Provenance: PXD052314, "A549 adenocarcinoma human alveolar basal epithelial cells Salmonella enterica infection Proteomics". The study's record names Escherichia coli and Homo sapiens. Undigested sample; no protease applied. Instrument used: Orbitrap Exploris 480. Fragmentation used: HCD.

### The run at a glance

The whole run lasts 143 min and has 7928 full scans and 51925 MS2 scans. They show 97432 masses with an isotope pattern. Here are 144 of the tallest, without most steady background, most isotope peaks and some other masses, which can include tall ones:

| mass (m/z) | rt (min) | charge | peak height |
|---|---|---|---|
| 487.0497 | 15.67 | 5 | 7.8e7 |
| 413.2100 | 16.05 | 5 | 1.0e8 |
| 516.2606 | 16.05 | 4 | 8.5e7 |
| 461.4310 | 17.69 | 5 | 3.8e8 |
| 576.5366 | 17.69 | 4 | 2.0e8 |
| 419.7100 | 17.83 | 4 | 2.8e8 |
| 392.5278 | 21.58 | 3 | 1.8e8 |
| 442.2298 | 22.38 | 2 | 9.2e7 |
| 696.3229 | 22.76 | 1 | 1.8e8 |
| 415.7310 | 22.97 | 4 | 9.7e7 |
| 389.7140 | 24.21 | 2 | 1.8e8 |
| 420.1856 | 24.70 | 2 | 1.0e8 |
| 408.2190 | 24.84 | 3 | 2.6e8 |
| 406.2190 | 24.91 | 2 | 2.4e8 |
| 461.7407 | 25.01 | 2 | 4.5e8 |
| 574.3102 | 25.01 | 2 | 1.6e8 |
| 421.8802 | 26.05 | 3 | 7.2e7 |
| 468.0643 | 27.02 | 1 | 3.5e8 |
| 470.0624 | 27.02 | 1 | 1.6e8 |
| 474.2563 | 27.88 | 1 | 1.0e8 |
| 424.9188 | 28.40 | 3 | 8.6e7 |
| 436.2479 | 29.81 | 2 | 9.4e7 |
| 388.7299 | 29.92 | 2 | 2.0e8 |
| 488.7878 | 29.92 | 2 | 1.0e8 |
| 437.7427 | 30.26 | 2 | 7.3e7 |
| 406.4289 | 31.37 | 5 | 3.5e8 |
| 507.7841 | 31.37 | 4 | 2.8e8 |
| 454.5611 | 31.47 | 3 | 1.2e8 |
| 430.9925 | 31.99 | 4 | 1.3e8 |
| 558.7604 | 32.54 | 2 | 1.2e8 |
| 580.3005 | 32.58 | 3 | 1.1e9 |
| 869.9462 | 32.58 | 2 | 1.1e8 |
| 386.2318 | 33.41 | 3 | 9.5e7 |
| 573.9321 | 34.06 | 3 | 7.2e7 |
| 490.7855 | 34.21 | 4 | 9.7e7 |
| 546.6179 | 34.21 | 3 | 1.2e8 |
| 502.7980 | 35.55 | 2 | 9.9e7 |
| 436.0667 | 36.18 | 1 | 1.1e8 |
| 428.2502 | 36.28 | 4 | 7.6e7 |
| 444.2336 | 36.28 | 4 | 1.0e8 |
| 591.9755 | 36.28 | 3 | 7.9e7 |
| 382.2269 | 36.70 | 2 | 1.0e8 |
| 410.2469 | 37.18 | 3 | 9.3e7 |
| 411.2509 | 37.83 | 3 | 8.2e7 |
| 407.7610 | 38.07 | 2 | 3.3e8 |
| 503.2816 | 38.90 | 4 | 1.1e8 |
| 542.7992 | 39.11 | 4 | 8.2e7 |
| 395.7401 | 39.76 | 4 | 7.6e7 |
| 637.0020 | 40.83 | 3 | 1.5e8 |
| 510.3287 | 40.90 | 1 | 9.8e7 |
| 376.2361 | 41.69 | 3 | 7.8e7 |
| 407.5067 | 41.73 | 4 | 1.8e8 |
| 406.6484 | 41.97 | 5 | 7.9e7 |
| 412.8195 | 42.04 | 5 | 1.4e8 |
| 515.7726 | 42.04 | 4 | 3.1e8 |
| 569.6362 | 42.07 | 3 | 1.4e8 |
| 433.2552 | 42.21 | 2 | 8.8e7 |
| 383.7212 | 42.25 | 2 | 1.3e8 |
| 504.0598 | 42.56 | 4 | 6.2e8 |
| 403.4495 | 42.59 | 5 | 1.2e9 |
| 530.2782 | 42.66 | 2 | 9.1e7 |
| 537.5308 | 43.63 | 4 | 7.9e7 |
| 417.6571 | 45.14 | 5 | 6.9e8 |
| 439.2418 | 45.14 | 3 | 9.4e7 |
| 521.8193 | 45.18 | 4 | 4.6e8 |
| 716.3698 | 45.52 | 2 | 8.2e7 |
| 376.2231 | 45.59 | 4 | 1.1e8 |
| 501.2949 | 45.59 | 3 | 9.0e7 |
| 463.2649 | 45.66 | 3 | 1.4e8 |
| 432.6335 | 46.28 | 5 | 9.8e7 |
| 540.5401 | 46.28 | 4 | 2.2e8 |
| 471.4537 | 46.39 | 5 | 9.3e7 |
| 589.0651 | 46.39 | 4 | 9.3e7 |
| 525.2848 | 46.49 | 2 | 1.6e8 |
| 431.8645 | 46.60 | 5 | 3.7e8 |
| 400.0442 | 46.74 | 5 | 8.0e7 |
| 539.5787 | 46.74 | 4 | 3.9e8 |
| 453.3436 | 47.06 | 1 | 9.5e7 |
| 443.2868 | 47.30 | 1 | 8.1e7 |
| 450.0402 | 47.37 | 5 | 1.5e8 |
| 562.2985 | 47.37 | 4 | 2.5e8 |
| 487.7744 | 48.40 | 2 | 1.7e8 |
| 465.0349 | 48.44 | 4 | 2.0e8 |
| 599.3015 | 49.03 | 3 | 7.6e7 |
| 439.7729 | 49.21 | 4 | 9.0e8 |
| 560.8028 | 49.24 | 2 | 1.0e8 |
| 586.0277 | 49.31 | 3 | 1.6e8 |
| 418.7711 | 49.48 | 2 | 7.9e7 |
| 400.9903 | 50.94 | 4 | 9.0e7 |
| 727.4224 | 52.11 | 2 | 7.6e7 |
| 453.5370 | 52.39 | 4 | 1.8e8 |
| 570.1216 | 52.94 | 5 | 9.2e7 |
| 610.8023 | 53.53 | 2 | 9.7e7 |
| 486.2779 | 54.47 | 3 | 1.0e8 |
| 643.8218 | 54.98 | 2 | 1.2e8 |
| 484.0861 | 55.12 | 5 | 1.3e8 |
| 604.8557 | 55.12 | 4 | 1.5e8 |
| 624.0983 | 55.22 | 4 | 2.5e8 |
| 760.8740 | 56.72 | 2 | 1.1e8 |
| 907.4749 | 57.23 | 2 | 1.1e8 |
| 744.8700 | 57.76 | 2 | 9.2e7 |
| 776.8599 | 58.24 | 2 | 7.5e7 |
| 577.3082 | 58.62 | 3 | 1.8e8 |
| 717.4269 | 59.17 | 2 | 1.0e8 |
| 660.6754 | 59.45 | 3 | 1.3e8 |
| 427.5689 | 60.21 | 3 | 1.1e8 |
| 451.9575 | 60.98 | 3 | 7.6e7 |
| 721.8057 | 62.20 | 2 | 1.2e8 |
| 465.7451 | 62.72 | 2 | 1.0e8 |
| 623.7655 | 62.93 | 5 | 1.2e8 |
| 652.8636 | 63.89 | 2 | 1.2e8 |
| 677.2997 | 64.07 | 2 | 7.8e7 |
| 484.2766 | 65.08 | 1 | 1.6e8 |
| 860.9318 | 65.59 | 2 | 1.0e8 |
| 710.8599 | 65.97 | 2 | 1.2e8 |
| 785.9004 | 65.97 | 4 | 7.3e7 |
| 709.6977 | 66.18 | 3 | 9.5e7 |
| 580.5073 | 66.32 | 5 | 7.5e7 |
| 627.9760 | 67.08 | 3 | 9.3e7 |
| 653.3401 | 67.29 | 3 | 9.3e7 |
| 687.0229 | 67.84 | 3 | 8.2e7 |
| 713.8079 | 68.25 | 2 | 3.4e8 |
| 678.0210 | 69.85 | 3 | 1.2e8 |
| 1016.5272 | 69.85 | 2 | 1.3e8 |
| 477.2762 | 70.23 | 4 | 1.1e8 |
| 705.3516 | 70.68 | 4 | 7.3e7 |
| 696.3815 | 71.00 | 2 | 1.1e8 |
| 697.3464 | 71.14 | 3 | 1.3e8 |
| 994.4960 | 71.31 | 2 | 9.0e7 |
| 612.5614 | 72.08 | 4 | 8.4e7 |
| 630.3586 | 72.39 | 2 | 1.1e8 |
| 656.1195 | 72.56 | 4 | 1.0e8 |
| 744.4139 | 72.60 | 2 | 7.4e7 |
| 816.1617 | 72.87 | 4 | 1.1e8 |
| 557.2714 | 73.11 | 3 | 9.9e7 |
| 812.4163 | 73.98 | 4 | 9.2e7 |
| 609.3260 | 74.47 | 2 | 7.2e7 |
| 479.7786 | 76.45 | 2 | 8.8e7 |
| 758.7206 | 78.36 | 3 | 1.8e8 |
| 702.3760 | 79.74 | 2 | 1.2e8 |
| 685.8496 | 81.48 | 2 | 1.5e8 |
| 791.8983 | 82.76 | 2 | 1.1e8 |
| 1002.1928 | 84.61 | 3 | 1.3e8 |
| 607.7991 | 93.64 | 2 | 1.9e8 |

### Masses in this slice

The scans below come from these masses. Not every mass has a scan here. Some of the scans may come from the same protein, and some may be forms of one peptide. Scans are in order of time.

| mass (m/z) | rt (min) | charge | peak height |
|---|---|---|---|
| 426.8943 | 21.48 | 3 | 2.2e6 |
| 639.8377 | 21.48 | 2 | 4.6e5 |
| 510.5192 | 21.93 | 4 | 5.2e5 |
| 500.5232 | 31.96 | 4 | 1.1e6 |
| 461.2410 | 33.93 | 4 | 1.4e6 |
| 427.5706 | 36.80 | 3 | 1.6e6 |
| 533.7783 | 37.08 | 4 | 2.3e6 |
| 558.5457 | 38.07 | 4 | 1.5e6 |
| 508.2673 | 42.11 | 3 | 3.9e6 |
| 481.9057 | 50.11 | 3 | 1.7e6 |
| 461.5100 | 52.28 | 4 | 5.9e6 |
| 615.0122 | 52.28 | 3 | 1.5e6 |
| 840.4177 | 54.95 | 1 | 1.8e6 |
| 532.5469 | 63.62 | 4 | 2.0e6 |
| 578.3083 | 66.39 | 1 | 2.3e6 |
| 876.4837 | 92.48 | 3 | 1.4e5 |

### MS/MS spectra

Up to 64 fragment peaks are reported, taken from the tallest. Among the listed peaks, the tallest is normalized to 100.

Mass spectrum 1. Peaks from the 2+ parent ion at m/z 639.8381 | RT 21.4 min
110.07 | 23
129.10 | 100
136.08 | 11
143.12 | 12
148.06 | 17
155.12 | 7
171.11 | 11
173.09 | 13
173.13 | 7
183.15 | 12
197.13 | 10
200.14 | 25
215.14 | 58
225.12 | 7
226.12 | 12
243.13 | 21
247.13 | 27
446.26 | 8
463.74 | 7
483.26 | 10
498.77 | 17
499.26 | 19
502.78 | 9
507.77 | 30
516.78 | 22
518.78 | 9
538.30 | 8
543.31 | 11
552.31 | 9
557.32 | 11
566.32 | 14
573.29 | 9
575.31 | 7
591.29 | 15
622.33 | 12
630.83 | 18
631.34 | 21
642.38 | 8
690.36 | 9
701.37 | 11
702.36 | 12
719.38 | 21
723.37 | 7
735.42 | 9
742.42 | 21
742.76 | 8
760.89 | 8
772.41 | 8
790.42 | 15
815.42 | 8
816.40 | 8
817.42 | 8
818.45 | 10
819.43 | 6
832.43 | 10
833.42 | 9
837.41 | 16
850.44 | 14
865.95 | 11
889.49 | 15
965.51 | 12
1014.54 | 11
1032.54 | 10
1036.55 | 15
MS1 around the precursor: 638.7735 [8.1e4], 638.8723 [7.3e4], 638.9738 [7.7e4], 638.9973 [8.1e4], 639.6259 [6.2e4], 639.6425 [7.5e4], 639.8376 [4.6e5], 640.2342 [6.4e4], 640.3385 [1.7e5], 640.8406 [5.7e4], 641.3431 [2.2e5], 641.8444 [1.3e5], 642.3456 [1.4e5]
Assignments:
* 148.06 = y1 +E
* 247.13 = y2 +V
* 446.26 = y4 +KA
* 723.37 = y6 +YN
* 837.41 = y7 +N
* 965.51 = y8 +K
* 483.26 = y8^2+
* 1036.55 = y9 +A
* 518.78 = y9^2+
* 575.31 = y10^2+ +L
* 243.13 = b2 +EL
* 719.38 = b6
* 833.42 = b7 +N
* 1032.54 = b9 +KA
* 516.78 = b9^2+
* 566.32 = b10^2+ +V
* 225.12 = b2-H2O
* 538.30 = b5-H2O
* 701.37 = b6-H2O
* 702.36 = b6-NH3
* 815.42 = b7-H2O
* 816.40 = b7-NH3
* 1014.54 = b9-H2O
* 507.77 = b9-H2O^2+
* 557.32 = b10-H2O^2+
* 215.14 = a2
* 630.83 = parent-H2O^2+
* 631.34 = parent-NH3^2+
* 143.12 = internal-AV-CO
* 171.11 = internal-AV
* 200.14 = internal-AK
* 136.08 = Imm-Y
Top hit: ELAKNYNKAVE
Est. probability: 0.99
Also possible: none found

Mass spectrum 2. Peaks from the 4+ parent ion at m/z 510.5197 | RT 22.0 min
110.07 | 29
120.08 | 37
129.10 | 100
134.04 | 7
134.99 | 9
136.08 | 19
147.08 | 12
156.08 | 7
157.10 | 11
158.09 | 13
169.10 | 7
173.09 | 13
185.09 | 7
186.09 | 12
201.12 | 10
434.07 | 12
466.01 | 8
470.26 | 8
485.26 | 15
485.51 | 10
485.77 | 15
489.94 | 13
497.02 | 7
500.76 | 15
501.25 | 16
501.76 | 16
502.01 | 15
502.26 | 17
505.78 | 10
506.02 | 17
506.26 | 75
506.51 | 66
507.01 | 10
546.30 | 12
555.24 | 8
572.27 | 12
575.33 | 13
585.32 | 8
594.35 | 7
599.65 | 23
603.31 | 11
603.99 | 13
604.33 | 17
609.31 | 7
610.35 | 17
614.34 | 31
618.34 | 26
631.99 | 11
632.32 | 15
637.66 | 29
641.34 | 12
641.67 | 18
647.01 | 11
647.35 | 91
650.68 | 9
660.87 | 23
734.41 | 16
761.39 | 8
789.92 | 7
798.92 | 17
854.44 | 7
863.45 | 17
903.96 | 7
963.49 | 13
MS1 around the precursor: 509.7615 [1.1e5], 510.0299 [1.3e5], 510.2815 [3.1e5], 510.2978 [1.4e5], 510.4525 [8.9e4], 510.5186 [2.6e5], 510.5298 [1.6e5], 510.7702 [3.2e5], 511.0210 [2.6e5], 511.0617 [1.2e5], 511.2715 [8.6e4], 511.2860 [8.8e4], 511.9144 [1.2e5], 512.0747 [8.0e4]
Assignments:
* 134.04 = y1 +D
* 963.49 = y8
* 546.30 = y9^2+ +K
* 610.35 = y10^2+ +K
* 660.87 = y11^2+ +T
* 734.41 = y12^2+ +F
* 489.94 = y12^3+
* 798.92 = y13^2+ +E
* 863.45 = y14^2+ +E
* 599.65 = y15^3+ +A
* 637.66 = y16^3+ +N
* 572.27 = b5
* 789.92 = y13-H2O^2+
* 854.44 = y14-H2O^2+
* 555.24 = b5-NH3
* 506.02 = parent-H2O^4+
* 506.26 = parent-NH3^4+
* 120.08 = Imm-F
* 136.08 = Imm-Y
* 506.51 = parent-NH3^4+ isotope
Top hit: KNAEEFTKKYGEKRPVD
Est. probability: 0.99
Also possible: none found

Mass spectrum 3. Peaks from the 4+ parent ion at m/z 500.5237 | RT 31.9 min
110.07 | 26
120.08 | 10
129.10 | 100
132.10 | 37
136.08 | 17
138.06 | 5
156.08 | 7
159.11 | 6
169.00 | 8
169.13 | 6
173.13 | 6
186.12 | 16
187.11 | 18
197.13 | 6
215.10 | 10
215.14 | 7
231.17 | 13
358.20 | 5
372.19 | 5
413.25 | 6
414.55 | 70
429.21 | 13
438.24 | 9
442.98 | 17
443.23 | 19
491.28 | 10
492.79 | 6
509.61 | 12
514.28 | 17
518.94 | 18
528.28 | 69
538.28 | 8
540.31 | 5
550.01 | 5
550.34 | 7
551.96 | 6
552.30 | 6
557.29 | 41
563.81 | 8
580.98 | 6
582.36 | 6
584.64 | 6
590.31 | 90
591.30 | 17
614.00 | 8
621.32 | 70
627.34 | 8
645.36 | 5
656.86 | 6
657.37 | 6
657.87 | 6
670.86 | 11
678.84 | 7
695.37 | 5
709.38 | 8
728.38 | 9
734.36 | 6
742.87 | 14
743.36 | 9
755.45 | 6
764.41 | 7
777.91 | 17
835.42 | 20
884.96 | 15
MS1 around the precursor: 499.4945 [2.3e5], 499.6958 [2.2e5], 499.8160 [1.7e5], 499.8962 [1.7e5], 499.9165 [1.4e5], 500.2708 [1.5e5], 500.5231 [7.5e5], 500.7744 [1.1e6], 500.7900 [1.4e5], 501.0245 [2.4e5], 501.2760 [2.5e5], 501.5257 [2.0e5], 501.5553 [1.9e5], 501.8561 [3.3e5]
Assignments:
* 132.10 = y1 +L
* 231.17 = y2 +V
* 491.28 = y12^3+
* 413.25 = b4
* 528.28 = b5 +D
* 709.38 = b12^2+
* 777.91 = b13^2+ +H
* 518.94 = b13^3+
* 884.96 = b15^2+ +VD
* 590.31 = b15^3+
* 129.10 = a2
* 186.12 = internal-GK
* 187.11 = internal-VD-CO
* 215.10 = internal-VD
* 372.19 = internal-KQD
* 429.21 = internal-GKQD
* 110.07 = Imm-H
Top hit: VGKQDPKRHLEEHVDVL
Est. probability: 0.90
Also possible: none found

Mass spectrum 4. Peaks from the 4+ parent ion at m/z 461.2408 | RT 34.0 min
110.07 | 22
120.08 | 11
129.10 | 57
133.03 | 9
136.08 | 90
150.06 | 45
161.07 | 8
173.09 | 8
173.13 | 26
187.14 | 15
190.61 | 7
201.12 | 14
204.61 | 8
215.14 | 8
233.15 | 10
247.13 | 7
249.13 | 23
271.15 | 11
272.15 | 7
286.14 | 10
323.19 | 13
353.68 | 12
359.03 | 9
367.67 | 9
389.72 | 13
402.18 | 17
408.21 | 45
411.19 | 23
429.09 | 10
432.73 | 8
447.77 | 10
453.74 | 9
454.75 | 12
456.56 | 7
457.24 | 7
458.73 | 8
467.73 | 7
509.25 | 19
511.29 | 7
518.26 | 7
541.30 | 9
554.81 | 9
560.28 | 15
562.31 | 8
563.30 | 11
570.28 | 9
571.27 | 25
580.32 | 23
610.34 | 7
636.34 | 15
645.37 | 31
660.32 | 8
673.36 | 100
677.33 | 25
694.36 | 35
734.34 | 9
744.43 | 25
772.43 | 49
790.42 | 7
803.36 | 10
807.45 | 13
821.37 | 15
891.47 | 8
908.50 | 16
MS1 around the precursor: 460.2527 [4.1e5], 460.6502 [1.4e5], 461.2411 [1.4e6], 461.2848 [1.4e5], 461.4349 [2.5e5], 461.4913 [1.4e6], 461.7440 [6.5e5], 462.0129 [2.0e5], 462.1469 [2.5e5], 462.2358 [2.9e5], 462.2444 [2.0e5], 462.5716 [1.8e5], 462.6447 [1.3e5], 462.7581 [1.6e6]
Assignments:
* 580.32 = y4
* 694.36 = y5 +N
* 807.45 = y6 +I
* 908.50 = y7 +T
* 454.75 = y7^2+
* 511.29 = y8^2+ +I
* 554.81 = y9^2+ +S
* 636.34 = y10^2+ +Y
* 432.73 = y13^4+ +RHY
* 271.15 = b2 +NR
* 408.21 = b3 +H
* 204.61 = b3^2+
* 571.27 = b4 +Y
* 286.14 = b4^2+
* 734.34 = b5 +Y
* 367.67 = b5^2+
* 821.37 = b6 +S
* 411.19 = b6^2+
* 467.73 = b7^2+ +I
* 518.26 = b8^2+ +T
* 562.31 = y4-H2O
* 563.30 = y4-NH3
* 677.33 = y5-NH3
* 790.42 = y6-NH3
* 891.47 = y7-NH3
* 803.36 = b6-H2O
* 402.18 = b6-H2O^2+
* 458.73 = b7-H2O^2+
* 509.25 = b8-H2O^2+
* 173.13 = internal-SI-CO
* 187.14 = internal-IT-CO
* 201.12 = internal-SI
* 215.14 = internal-IT
* 110.07 = Imm-H
* 136.08 = Imm-Y
Top hit: NRHYYSITINYRKN
Est. probability: 0.99
Also possible: none found

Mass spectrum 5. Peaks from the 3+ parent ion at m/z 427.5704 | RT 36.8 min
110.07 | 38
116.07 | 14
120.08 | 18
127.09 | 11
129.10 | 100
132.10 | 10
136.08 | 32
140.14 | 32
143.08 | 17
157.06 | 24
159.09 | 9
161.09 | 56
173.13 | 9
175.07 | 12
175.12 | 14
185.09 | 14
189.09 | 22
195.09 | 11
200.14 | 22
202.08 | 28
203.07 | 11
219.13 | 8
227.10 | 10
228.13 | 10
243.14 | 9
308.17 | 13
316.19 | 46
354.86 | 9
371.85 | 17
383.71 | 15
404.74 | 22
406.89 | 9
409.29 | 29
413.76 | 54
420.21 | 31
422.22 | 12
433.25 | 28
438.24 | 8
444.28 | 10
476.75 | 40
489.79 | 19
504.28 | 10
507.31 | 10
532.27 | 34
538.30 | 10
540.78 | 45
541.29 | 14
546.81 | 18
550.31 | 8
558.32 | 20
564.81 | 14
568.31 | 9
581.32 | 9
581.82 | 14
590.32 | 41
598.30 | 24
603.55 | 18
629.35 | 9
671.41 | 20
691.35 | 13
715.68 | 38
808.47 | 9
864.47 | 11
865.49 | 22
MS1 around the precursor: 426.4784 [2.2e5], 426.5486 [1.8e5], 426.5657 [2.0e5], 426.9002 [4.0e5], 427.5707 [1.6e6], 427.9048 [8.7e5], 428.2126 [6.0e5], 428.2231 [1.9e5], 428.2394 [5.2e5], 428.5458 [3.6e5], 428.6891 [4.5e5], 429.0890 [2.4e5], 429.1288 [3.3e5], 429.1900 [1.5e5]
Assignments:
* 132.10 = y1 +I
* 219.13 = y2 +S
* 316.19 = y3 +P
* 444.28 = y4 +K
* 558.32 = y5 +N
* 671.41 = y6 +L
* 808.47 = y7 +H
* 404.74 = y7^2+
* 865.49 = y8 +G
* 433.25 = y8^2+
* 489.79 = y9^2+ +L
* 546.81 = y10^2+ +N
* 590.32 = y11^2+ +S
* 189.09 = b2 +TS
* 541.29 = y5-NH3
* 538.30 = y10-NH3^2+
* 581.32 = y11-H2O^2+
* 581.82 = y11-NH3^2+
* 161.09 = a2
* 308.17 = internal-LGH
* 422.22 = internal-NLGH
* 110.07 = Imm-H
Top hit: TSNLGHLNKPSI
Est. probability: 0.99
Also possible: none found

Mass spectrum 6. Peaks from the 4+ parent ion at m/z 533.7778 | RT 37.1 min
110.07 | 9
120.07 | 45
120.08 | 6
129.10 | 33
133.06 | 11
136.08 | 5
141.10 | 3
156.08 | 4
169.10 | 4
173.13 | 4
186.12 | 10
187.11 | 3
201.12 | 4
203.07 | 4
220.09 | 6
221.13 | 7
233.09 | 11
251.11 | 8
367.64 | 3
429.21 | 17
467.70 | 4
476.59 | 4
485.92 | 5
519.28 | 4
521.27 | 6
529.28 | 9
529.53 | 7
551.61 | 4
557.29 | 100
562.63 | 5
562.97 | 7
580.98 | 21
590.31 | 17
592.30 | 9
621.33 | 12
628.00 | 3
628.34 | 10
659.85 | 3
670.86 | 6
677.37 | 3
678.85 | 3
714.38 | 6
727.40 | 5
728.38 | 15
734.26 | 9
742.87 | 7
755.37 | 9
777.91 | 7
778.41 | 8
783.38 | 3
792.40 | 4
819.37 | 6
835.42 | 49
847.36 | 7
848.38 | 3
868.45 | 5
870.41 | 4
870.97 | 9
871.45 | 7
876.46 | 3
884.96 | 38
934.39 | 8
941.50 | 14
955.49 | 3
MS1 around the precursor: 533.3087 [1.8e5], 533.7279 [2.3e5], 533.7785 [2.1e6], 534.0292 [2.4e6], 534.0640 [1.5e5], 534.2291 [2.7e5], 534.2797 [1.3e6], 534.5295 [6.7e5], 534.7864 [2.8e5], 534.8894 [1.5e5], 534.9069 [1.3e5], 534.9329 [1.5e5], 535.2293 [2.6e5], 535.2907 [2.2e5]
Assignments:
* 120.07 = y1 +T
* 251.11 = y2 +M
* 186.12 = b2 +GK
* 429.21 = b4 +QD
* 659.85 = b11^2+
* 728.38 = b12^2+ +H
* 485.92 = b12^3+
* 777.91 = b13^2+ +V
* 835.42 = b14^2+ +D
* 557.29 = b14^3+
* 884.96 = b15^2+ +V
* 590.31 = b15^3+
* 941.50 = b16^2+ +L
* 628.00 = b16^3+
* 233.09 = y2-H2O
* 169.10 = b2-NH3
* 529.28 = parent-H2O^4+
* 529.53 = parent-NH3^4+
* 110.07 = Imm-H
* 778.41 = b13^2+ isotope
Top hit: GKQDPKRHLEEHVDVLMT
Est. probability: 0.99
Also possible: none found

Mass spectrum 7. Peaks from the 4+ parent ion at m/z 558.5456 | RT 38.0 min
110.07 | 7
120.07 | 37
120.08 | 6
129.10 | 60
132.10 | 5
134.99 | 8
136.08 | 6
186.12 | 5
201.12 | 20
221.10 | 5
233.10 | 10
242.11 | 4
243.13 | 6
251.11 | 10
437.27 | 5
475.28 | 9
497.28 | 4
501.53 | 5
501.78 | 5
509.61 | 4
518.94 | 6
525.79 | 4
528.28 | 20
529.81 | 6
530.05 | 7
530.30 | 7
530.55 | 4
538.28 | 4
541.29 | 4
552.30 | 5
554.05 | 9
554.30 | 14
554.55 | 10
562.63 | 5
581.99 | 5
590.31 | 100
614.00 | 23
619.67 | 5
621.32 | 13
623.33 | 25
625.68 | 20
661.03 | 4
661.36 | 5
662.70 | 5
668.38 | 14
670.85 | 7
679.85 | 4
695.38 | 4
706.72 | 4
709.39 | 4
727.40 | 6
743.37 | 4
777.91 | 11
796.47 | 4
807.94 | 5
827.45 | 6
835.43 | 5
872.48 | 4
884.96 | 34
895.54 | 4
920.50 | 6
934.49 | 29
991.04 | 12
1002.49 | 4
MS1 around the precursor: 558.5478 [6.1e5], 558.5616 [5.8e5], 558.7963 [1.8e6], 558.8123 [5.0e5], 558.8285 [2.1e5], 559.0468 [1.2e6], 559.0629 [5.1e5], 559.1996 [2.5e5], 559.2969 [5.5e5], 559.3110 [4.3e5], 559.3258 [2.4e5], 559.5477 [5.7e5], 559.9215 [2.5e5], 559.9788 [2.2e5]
Against scan 6, the neutral mass is about 99.07 Da heavier. Shared peaks include scan 6's y1 and y2. Moved by the same mass, divided by the ion's charge: that scan's b4 to 528.28 (b5 here), b11^2+ to 709.39 (b12^2+ here), b12^2+ to 777.91 (b13^2+ here), b12^3+ to 518.94 (b13^3+ here), b13^2+ to 827.45 (b14^2+ here).
Assignments:
* 120.07 = y1 +T
* 251.11 = y2 +M
* 528.28 = b5
* 709.39 = b12^2+
* 777.91 = b13^2+ +H
* 518.94 = b13^3+
* 827.45 = b14^2+ +V
* 884.96 = b15^2+ +D
* 590.31 = b15^3+
* 934.49 = b16^2+ +V
* 623.33 = b16^3+
* 991.04 = b17^2+ +L
* 661.03 = b17^3+
* 233.10 = y2-H2O
* 129.10 = a2
* 186.12 = internal-GK
* 243.13 = internal-LE
* 110.07 = Imm-H
* 661.36 = b17^3+ isotope
Top hit: VGKQDPKRHLEEHVDVLMT
Est. probability: 0.90
Also possible: none found

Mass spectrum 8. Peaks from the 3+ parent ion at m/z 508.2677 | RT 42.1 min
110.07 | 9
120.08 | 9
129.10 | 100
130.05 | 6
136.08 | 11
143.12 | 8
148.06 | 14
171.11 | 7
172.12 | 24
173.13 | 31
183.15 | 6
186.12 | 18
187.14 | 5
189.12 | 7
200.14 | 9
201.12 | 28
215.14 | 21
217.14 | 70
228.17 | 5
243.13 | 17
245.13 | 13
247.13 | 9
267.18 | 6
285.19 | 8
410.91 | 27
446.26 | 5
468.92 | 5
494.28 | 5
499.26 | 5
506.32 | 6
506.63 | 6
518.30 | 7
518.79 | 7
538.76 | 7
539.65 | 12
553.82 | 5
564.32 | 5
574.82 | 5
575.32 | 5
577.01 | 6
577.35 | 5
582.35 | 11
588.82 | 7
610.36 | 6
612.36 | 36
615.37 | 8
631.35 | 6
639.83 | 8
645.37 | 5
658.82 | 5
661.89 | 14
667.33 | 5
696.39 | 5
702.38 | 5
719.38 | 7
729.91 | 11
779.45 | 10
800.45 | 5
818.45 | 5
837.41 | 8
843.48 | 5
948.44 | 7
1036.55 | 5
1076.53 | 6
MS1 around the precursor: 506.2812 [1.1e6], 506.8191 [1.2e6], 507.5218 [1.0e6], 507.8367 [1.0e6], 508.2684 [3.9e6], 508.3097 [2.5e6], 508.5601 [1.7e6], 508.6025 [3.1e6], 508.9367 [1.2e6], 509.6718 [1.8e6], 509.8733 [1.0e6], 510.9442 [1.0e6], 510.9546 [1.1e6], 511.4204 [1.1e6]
Against scan 1, this peptide measures about 244.12 Da heavier. Recurring here: scan 1's y1, y2, y4, y7, y9 and y10^2+.
Assignments:
* 148.06 = y1 +E
* 247.13 = y2 +V
* 446.26 = y4 +KA
* 837.41 = y7 +NYN
* 1036.55 = y9 +AK
* 575.32 = y10^2+ +L
* 639.83 = y11^2+ +E
* 696.39 = y12^2+ +L
* 245.13 = b2 +ML
* 130.05 = y1-H2O
* 217.14 = a2
* 136.08 = Imm-Y
Top hit: MLELAKNYNKAVE
Est. probability: 0.99
Also possible: none found

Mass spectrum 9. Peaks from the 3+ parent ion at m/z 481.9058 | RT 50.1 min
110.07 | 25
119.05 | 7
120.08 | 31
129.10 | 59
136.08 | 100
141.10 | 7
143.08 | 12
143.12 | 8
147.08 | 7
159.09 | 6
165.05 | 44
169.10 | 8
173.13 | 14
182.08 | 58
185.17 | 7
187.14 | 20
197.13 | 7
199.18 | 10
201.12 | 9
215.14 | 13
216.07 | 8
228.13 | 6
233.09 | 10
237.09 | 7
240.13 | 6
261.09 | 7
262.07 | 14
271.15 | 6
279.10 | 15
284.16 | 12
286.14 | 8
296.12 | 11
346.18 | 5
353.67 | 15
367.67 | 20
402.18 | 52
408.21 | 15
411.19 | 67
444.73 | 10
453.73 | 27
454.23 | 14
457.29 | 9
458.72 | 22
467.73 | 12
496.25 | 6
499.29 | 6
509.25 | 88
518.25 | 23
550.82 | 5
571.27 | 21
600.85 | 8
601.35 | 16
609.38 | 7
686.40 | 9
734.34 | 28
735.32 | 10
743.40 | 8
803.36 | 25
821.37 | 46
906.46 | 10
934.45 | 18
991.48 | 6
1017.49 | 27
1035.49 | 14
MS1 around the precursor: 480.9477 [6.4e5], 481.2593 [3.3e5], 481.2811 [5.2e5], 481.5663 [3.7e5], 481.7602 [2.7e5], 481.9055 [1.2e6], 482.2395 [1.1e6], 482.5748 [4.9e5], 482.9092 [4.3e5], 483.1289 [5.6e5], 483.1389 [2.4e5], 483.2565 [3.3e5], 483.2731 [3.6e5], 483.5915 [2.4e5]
Against scan 4, this peptide measures about 398.24 Da lighter. The peaks in common include scan 4's b4, b4^2+, b5, b5^2+, b6, b6^2+, b7^2+ and b8^2+. Shifted by that mass: that scan's y4 to 182.08 (y1 here), y5 to 296.12 (y2 here).
Assignments:
* 182.08 = y1 +Y
* 296.12 = y2 +N
* 271.15 = b2 +NR
* 408.21 = b3 +H
* 571.27 = b4 +Y
* 286.14 = b4^2+
* 734.34 = b5 +Y
* 367.67 = b5^2+
* 821.37 = b6 +S
* 411.19 = b6^2+
* 934.45 = b7 +I
* 467.73 = b7^2+
* 1035.49 = b8 +T
* 518.25 = b8^2+
* 279.10 = y2-NH3
* 803.36 = b6-H2O
* 402.18 = b6-H2O^2+
* 458.72 = b7-H2O^2+
* 1017.49 = b8-H2O
* 509.25 = b8-H2O^2+
* 906.46 = a7
* 173.13 = internal-SI-CO
* 187.14 = internal-IT-CO
* 197.13 = internal-IT-H2O
* 201.12 = internal-SI
* 215.14 = internal-IT
* 228.13 = internal-IN
* 110.07 = Imm-H
* 136.08 = Imm-Y
Top hit: NRHYYSITINY
Est. probability: 0.99
Also possible: none found

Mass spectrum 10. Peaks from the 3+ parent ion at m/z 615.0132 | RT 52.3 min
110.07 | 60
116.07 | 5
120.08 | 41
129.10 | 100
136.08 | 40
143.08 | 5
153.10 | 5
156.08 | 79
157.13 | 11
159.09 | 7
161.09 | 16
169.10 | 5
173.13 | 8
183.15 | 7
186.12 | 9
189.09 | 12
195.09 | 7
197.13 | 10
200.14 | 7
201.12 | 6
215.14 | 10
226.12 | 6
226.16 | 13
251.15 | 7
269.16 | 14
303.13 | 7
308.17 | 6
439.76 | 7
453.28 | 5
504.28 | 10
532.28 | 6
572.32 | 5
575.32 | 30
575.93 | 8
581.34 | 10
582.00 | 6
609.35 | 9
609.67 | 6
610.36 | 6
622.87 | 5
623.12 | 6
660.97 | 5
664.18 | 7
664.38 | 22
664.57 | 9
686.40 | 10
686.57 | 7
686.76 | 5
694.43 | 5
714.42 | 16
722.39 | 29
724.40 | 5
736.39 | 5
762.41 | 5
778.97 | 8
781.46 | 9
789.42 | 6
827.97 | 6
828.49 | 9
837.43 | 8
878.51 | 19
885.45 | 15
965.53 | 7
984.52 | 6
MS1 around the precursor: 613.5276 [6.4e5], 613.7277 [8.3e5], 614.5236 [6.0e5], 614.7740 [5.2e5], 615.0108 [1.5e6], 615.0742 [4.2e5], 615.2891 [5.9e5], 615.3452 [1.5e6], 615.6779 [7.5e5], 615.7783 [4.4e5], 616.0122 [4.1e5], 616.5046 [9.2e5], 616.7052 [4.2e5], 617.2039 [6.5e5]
Compared with scan 5, this peptide measures about 562.33 Da heavier. The peaks in common include scan 5's b2. Moved by the same mass, divided by the ion's charge: that scan's y1 to 694.43 (y6 here), y2 to 781.46 (y7 here), y3 to 878.51 (y8 here), y8^2+ to 714.42 (y13^2+ here), y10^2+ to 827.97 (y15^2+ here).
Assignments:
* 156.08 = y1 +H
* 269.16 = y2 +I
* 453.28 = y4 +AL
* 581.34 = y5 +Q
* 694.43 = y6 +I
* 781.46 = y7 +S
* 878.51 = y8 +P
* 439.76 = y8^2+
* 714.42 = y13^2+
* 827.97 = y15^2+ +NL
* 189.09 = b2 +TS
* 303.13 = b3 +N
* 837.43 = b8
* 965.53 = b9 +K
* 251.15 = y2-H2O
* 722.39 = b14-H2O^2+
* 161.09 = a2
* 609.35 = parent-NH3^3+
* 308.17 = internal-LGH
* 610.36 = internal-PSIQAL
* 110.07 = Imm-H
Top hit: TSNLGHLNKPSIQALIH
Est. probability: 0.99
Also possible: none found

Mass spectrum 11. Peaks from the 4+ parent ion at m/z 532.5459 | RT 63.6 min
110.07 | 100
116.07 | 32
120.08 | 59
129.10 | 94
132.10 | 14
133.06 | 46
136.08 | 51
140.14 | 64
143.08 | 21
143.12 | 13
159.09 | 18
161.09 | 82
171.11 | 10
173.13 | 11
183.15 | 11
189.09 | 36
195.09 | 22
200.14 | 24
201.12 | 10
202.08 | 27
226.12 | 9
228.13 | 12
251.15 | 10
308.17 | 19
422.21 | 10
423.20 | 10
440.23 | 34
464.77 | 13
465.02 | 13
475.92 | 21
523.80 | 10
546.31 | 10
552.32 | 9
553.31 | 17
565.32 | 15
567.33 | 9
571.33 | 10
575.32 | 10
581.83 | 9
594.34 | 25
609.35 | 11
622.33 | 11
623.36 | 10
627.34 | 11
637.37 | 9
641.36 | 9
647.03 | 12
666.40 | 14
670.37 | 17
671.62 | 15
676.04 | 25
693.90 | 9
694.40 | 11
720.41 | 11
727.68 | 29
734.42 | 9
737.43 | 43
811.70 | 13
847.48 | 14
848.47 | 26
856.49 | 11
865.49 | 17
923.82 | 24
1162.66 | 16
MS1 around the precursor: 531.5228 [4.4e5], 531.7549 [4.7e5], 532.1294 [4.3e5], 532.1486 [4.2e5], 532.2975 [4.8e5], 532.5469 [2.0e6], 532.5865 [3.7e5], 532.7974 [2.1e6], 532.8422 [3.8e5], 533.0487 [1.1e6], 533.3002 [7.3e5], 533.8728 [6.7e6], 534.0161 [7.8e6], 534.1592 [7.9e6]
Relative to scan 10, this peptide measures about 284.14 Da heavier. Shared peaks include that scan's b2. Shifted by that mass, divided by the ion's charge: that scan's y2 to 553.31 (y5 here), y4 to 737.43 (y7 here), y5 to 865.49 (y8 here), y8 to 1162.66 (y11 here), y8^2+ to 581.83 (y11^2+ here).
Assignments:
* 133.06 = y1 +N
* 440.23 = y4 +HGL
* 553.31 = y5 +I
* 666.40 = y6 +L
* 737.43 = y7 +A
* 865.49 = y8 +Q
* 1162.66 = y11 +PSI
* 581.83 = y11^2+
* 552.32 = y15^3+
* 856.49 = y16^2+ +G
* 571.33 = y16^3+
* 676.04 = y19^3+ +SNL
* 189.09 = b2 +TS
* 228.13 = y2-H2O
* 423.20 = y4-NH3
* 720.41 = y7-NH3
* 848.47 = y8-NH3
* 637.37 = y12-NH3^2+
* 693.90 = y13-H2O^2+
* 694.40 = y13-NH3^2+
* 847.48 = y16-H2O^2+
* 161.09 = a2
* 143.12 = internal-LG-CO
* 171.11 = internal-LG
* 173.13 = internal-SI-CO
* 195.09 = internal-GH
* 201.12 = internal-SI
* 202.08 = internal-SN
* 251.15 = internal-HL
* 308.17 = internal-LGH
* 110.07 = Imm-H
Top hit: TSNLGHLNKPSIQALIHGLN
Est. probability: 0.99
Also possible: none found

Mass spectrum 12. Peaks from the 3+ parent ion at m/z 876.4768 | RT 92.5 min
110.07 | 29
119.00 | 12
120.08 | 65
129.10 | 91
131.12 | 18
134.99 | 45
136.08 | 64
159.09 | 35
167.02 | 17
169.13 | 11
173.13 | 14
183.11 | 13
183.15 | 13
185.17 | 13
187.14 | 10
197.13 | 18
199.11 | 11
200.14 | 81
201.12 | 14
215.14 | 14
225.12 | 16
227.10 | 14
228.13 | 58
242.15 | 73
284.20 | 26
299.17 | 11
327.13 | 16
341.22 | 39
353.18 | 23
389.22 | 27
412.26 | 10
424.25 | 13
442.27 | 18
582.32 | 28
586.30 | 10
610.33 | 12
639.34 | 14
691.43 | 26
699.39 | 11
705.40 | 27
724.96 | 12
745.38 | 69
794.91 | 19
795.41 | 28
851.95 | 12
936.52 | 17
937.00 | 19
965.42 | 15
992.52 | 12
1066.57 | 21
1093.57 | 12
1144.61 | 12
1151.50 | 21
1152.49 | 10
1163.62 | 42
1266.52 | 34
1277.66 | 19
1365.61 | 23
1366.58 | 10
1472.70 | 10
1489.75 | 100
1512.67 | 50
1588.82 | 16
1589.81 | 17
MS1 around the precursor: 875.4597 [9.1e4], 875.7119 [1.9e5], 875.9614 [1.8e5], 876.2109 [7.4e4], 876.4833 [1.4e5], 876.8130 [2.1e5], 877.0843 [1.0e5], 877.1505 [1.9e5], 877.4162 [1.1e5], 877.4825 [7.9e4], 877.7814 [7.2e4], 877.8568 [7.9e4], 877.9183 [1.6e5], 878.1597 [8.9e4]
Assignments:
* 691.43 = y6
* 1066.57 = y9 +PYD
* 1163.62 = y10 +P
* 582.32 = y10^2+
* 1277.66 = y11 +N
* 639.34 = y11^2+
* 1489.75 = y13 +PD
* 745.38 = y13^2+
* 1588.82 = y14 +V
* 794.91 = y14^2+
* 1093.57 = y19^2+
* 228.13 = b2 +NL
* 341.22 = b3 +L
* 442.27 = b4 +T
* 424.25 = b4-H2O
* 610.33 = b5-H2O
* 795.41 = b7-H2O
* 200.14 = a2
* 169.13 = internal-VP-CO
* 187.14 = internal-LT-CO
* 197.13 = internal-VP
* 215.14 = internal-LT
* 284.20 = internal-GLI
* 299.17 = internal-QGL
* 327.13 = internal-PDN
* 120.08 = Imm-F
* 136.08 = Imm-Y
* 159.09 = Imm-W
* 1589.81 = y14 isotope
Top hit: NLLTWQGLIVPDNPPYDKGAFRI
Est. probability: 0.90
Also possible: none found

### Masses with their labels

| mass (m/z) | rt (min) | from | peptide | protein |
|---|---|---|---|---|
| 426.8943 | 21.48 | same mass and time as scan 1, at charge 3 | ELAKNYNKAVE | PSMD14 |
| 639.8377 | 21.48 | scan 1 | ELAKNYNKAVE | PSMD14 |
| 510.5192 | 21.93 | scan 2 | KNAEEFTKKYGEKRPVD | UBE2L3 (or a close relative) |
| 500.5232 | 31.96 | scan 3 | VGKQDPKRHLEEHVDVL | PSMD14 |
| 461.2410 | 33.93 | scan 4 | NRHYYSITINYRKN | PSMD14 |
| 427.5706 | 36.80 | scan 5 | TSNLGHLNKPSI | PSMD14 |
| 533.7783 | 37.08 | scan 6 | GKQDPKRHLEEHVDVLMT | PSMD14 |
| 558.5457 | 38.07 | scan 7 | VGKQDPKRHLEEHVDVLMT | PSMD14 |
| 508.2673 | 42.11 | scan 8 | MLELAKNYNKAVE | PSMD14 |
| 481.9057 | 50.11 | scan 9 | NRHYYSITINY | PSMD14 |
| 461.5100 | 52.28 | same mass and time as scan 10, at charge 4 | TSNLGHLNKPSIQALIH | PSMD14 |
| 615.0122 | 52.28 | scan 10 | TSNLGHLNKPSIQALIH | PSMD14 |
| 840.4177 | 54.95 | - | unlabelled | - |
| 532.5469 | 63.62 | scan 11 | TSNLGHLNKPSIQALIHGLN | PSMD14 |
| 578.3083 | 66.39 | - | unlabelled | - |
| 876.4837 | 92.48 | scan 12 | NLLTWQGLIVPDNPPYDKGAFRI | UBE2L3 |

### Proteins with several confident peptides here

- Scans 1, 3, 4, 5, 6, 7, 8, 9, 10 and 11: 10 peptides of 26S proteasome non-ATPase regulatory subunit 14 (PSMD14, O00487). These scans cover residues 178-210, 248-260 and 275-293 of its 310 residues.
- Scans 2 and 12: 2 peptides of Ubiquitin-conjugating enzyme E2 L3 (UBE2L3, P68036). These scans cover residues 31-53 and 138-154 of its 154 residues. 1 of the peptides could also come from a close relative.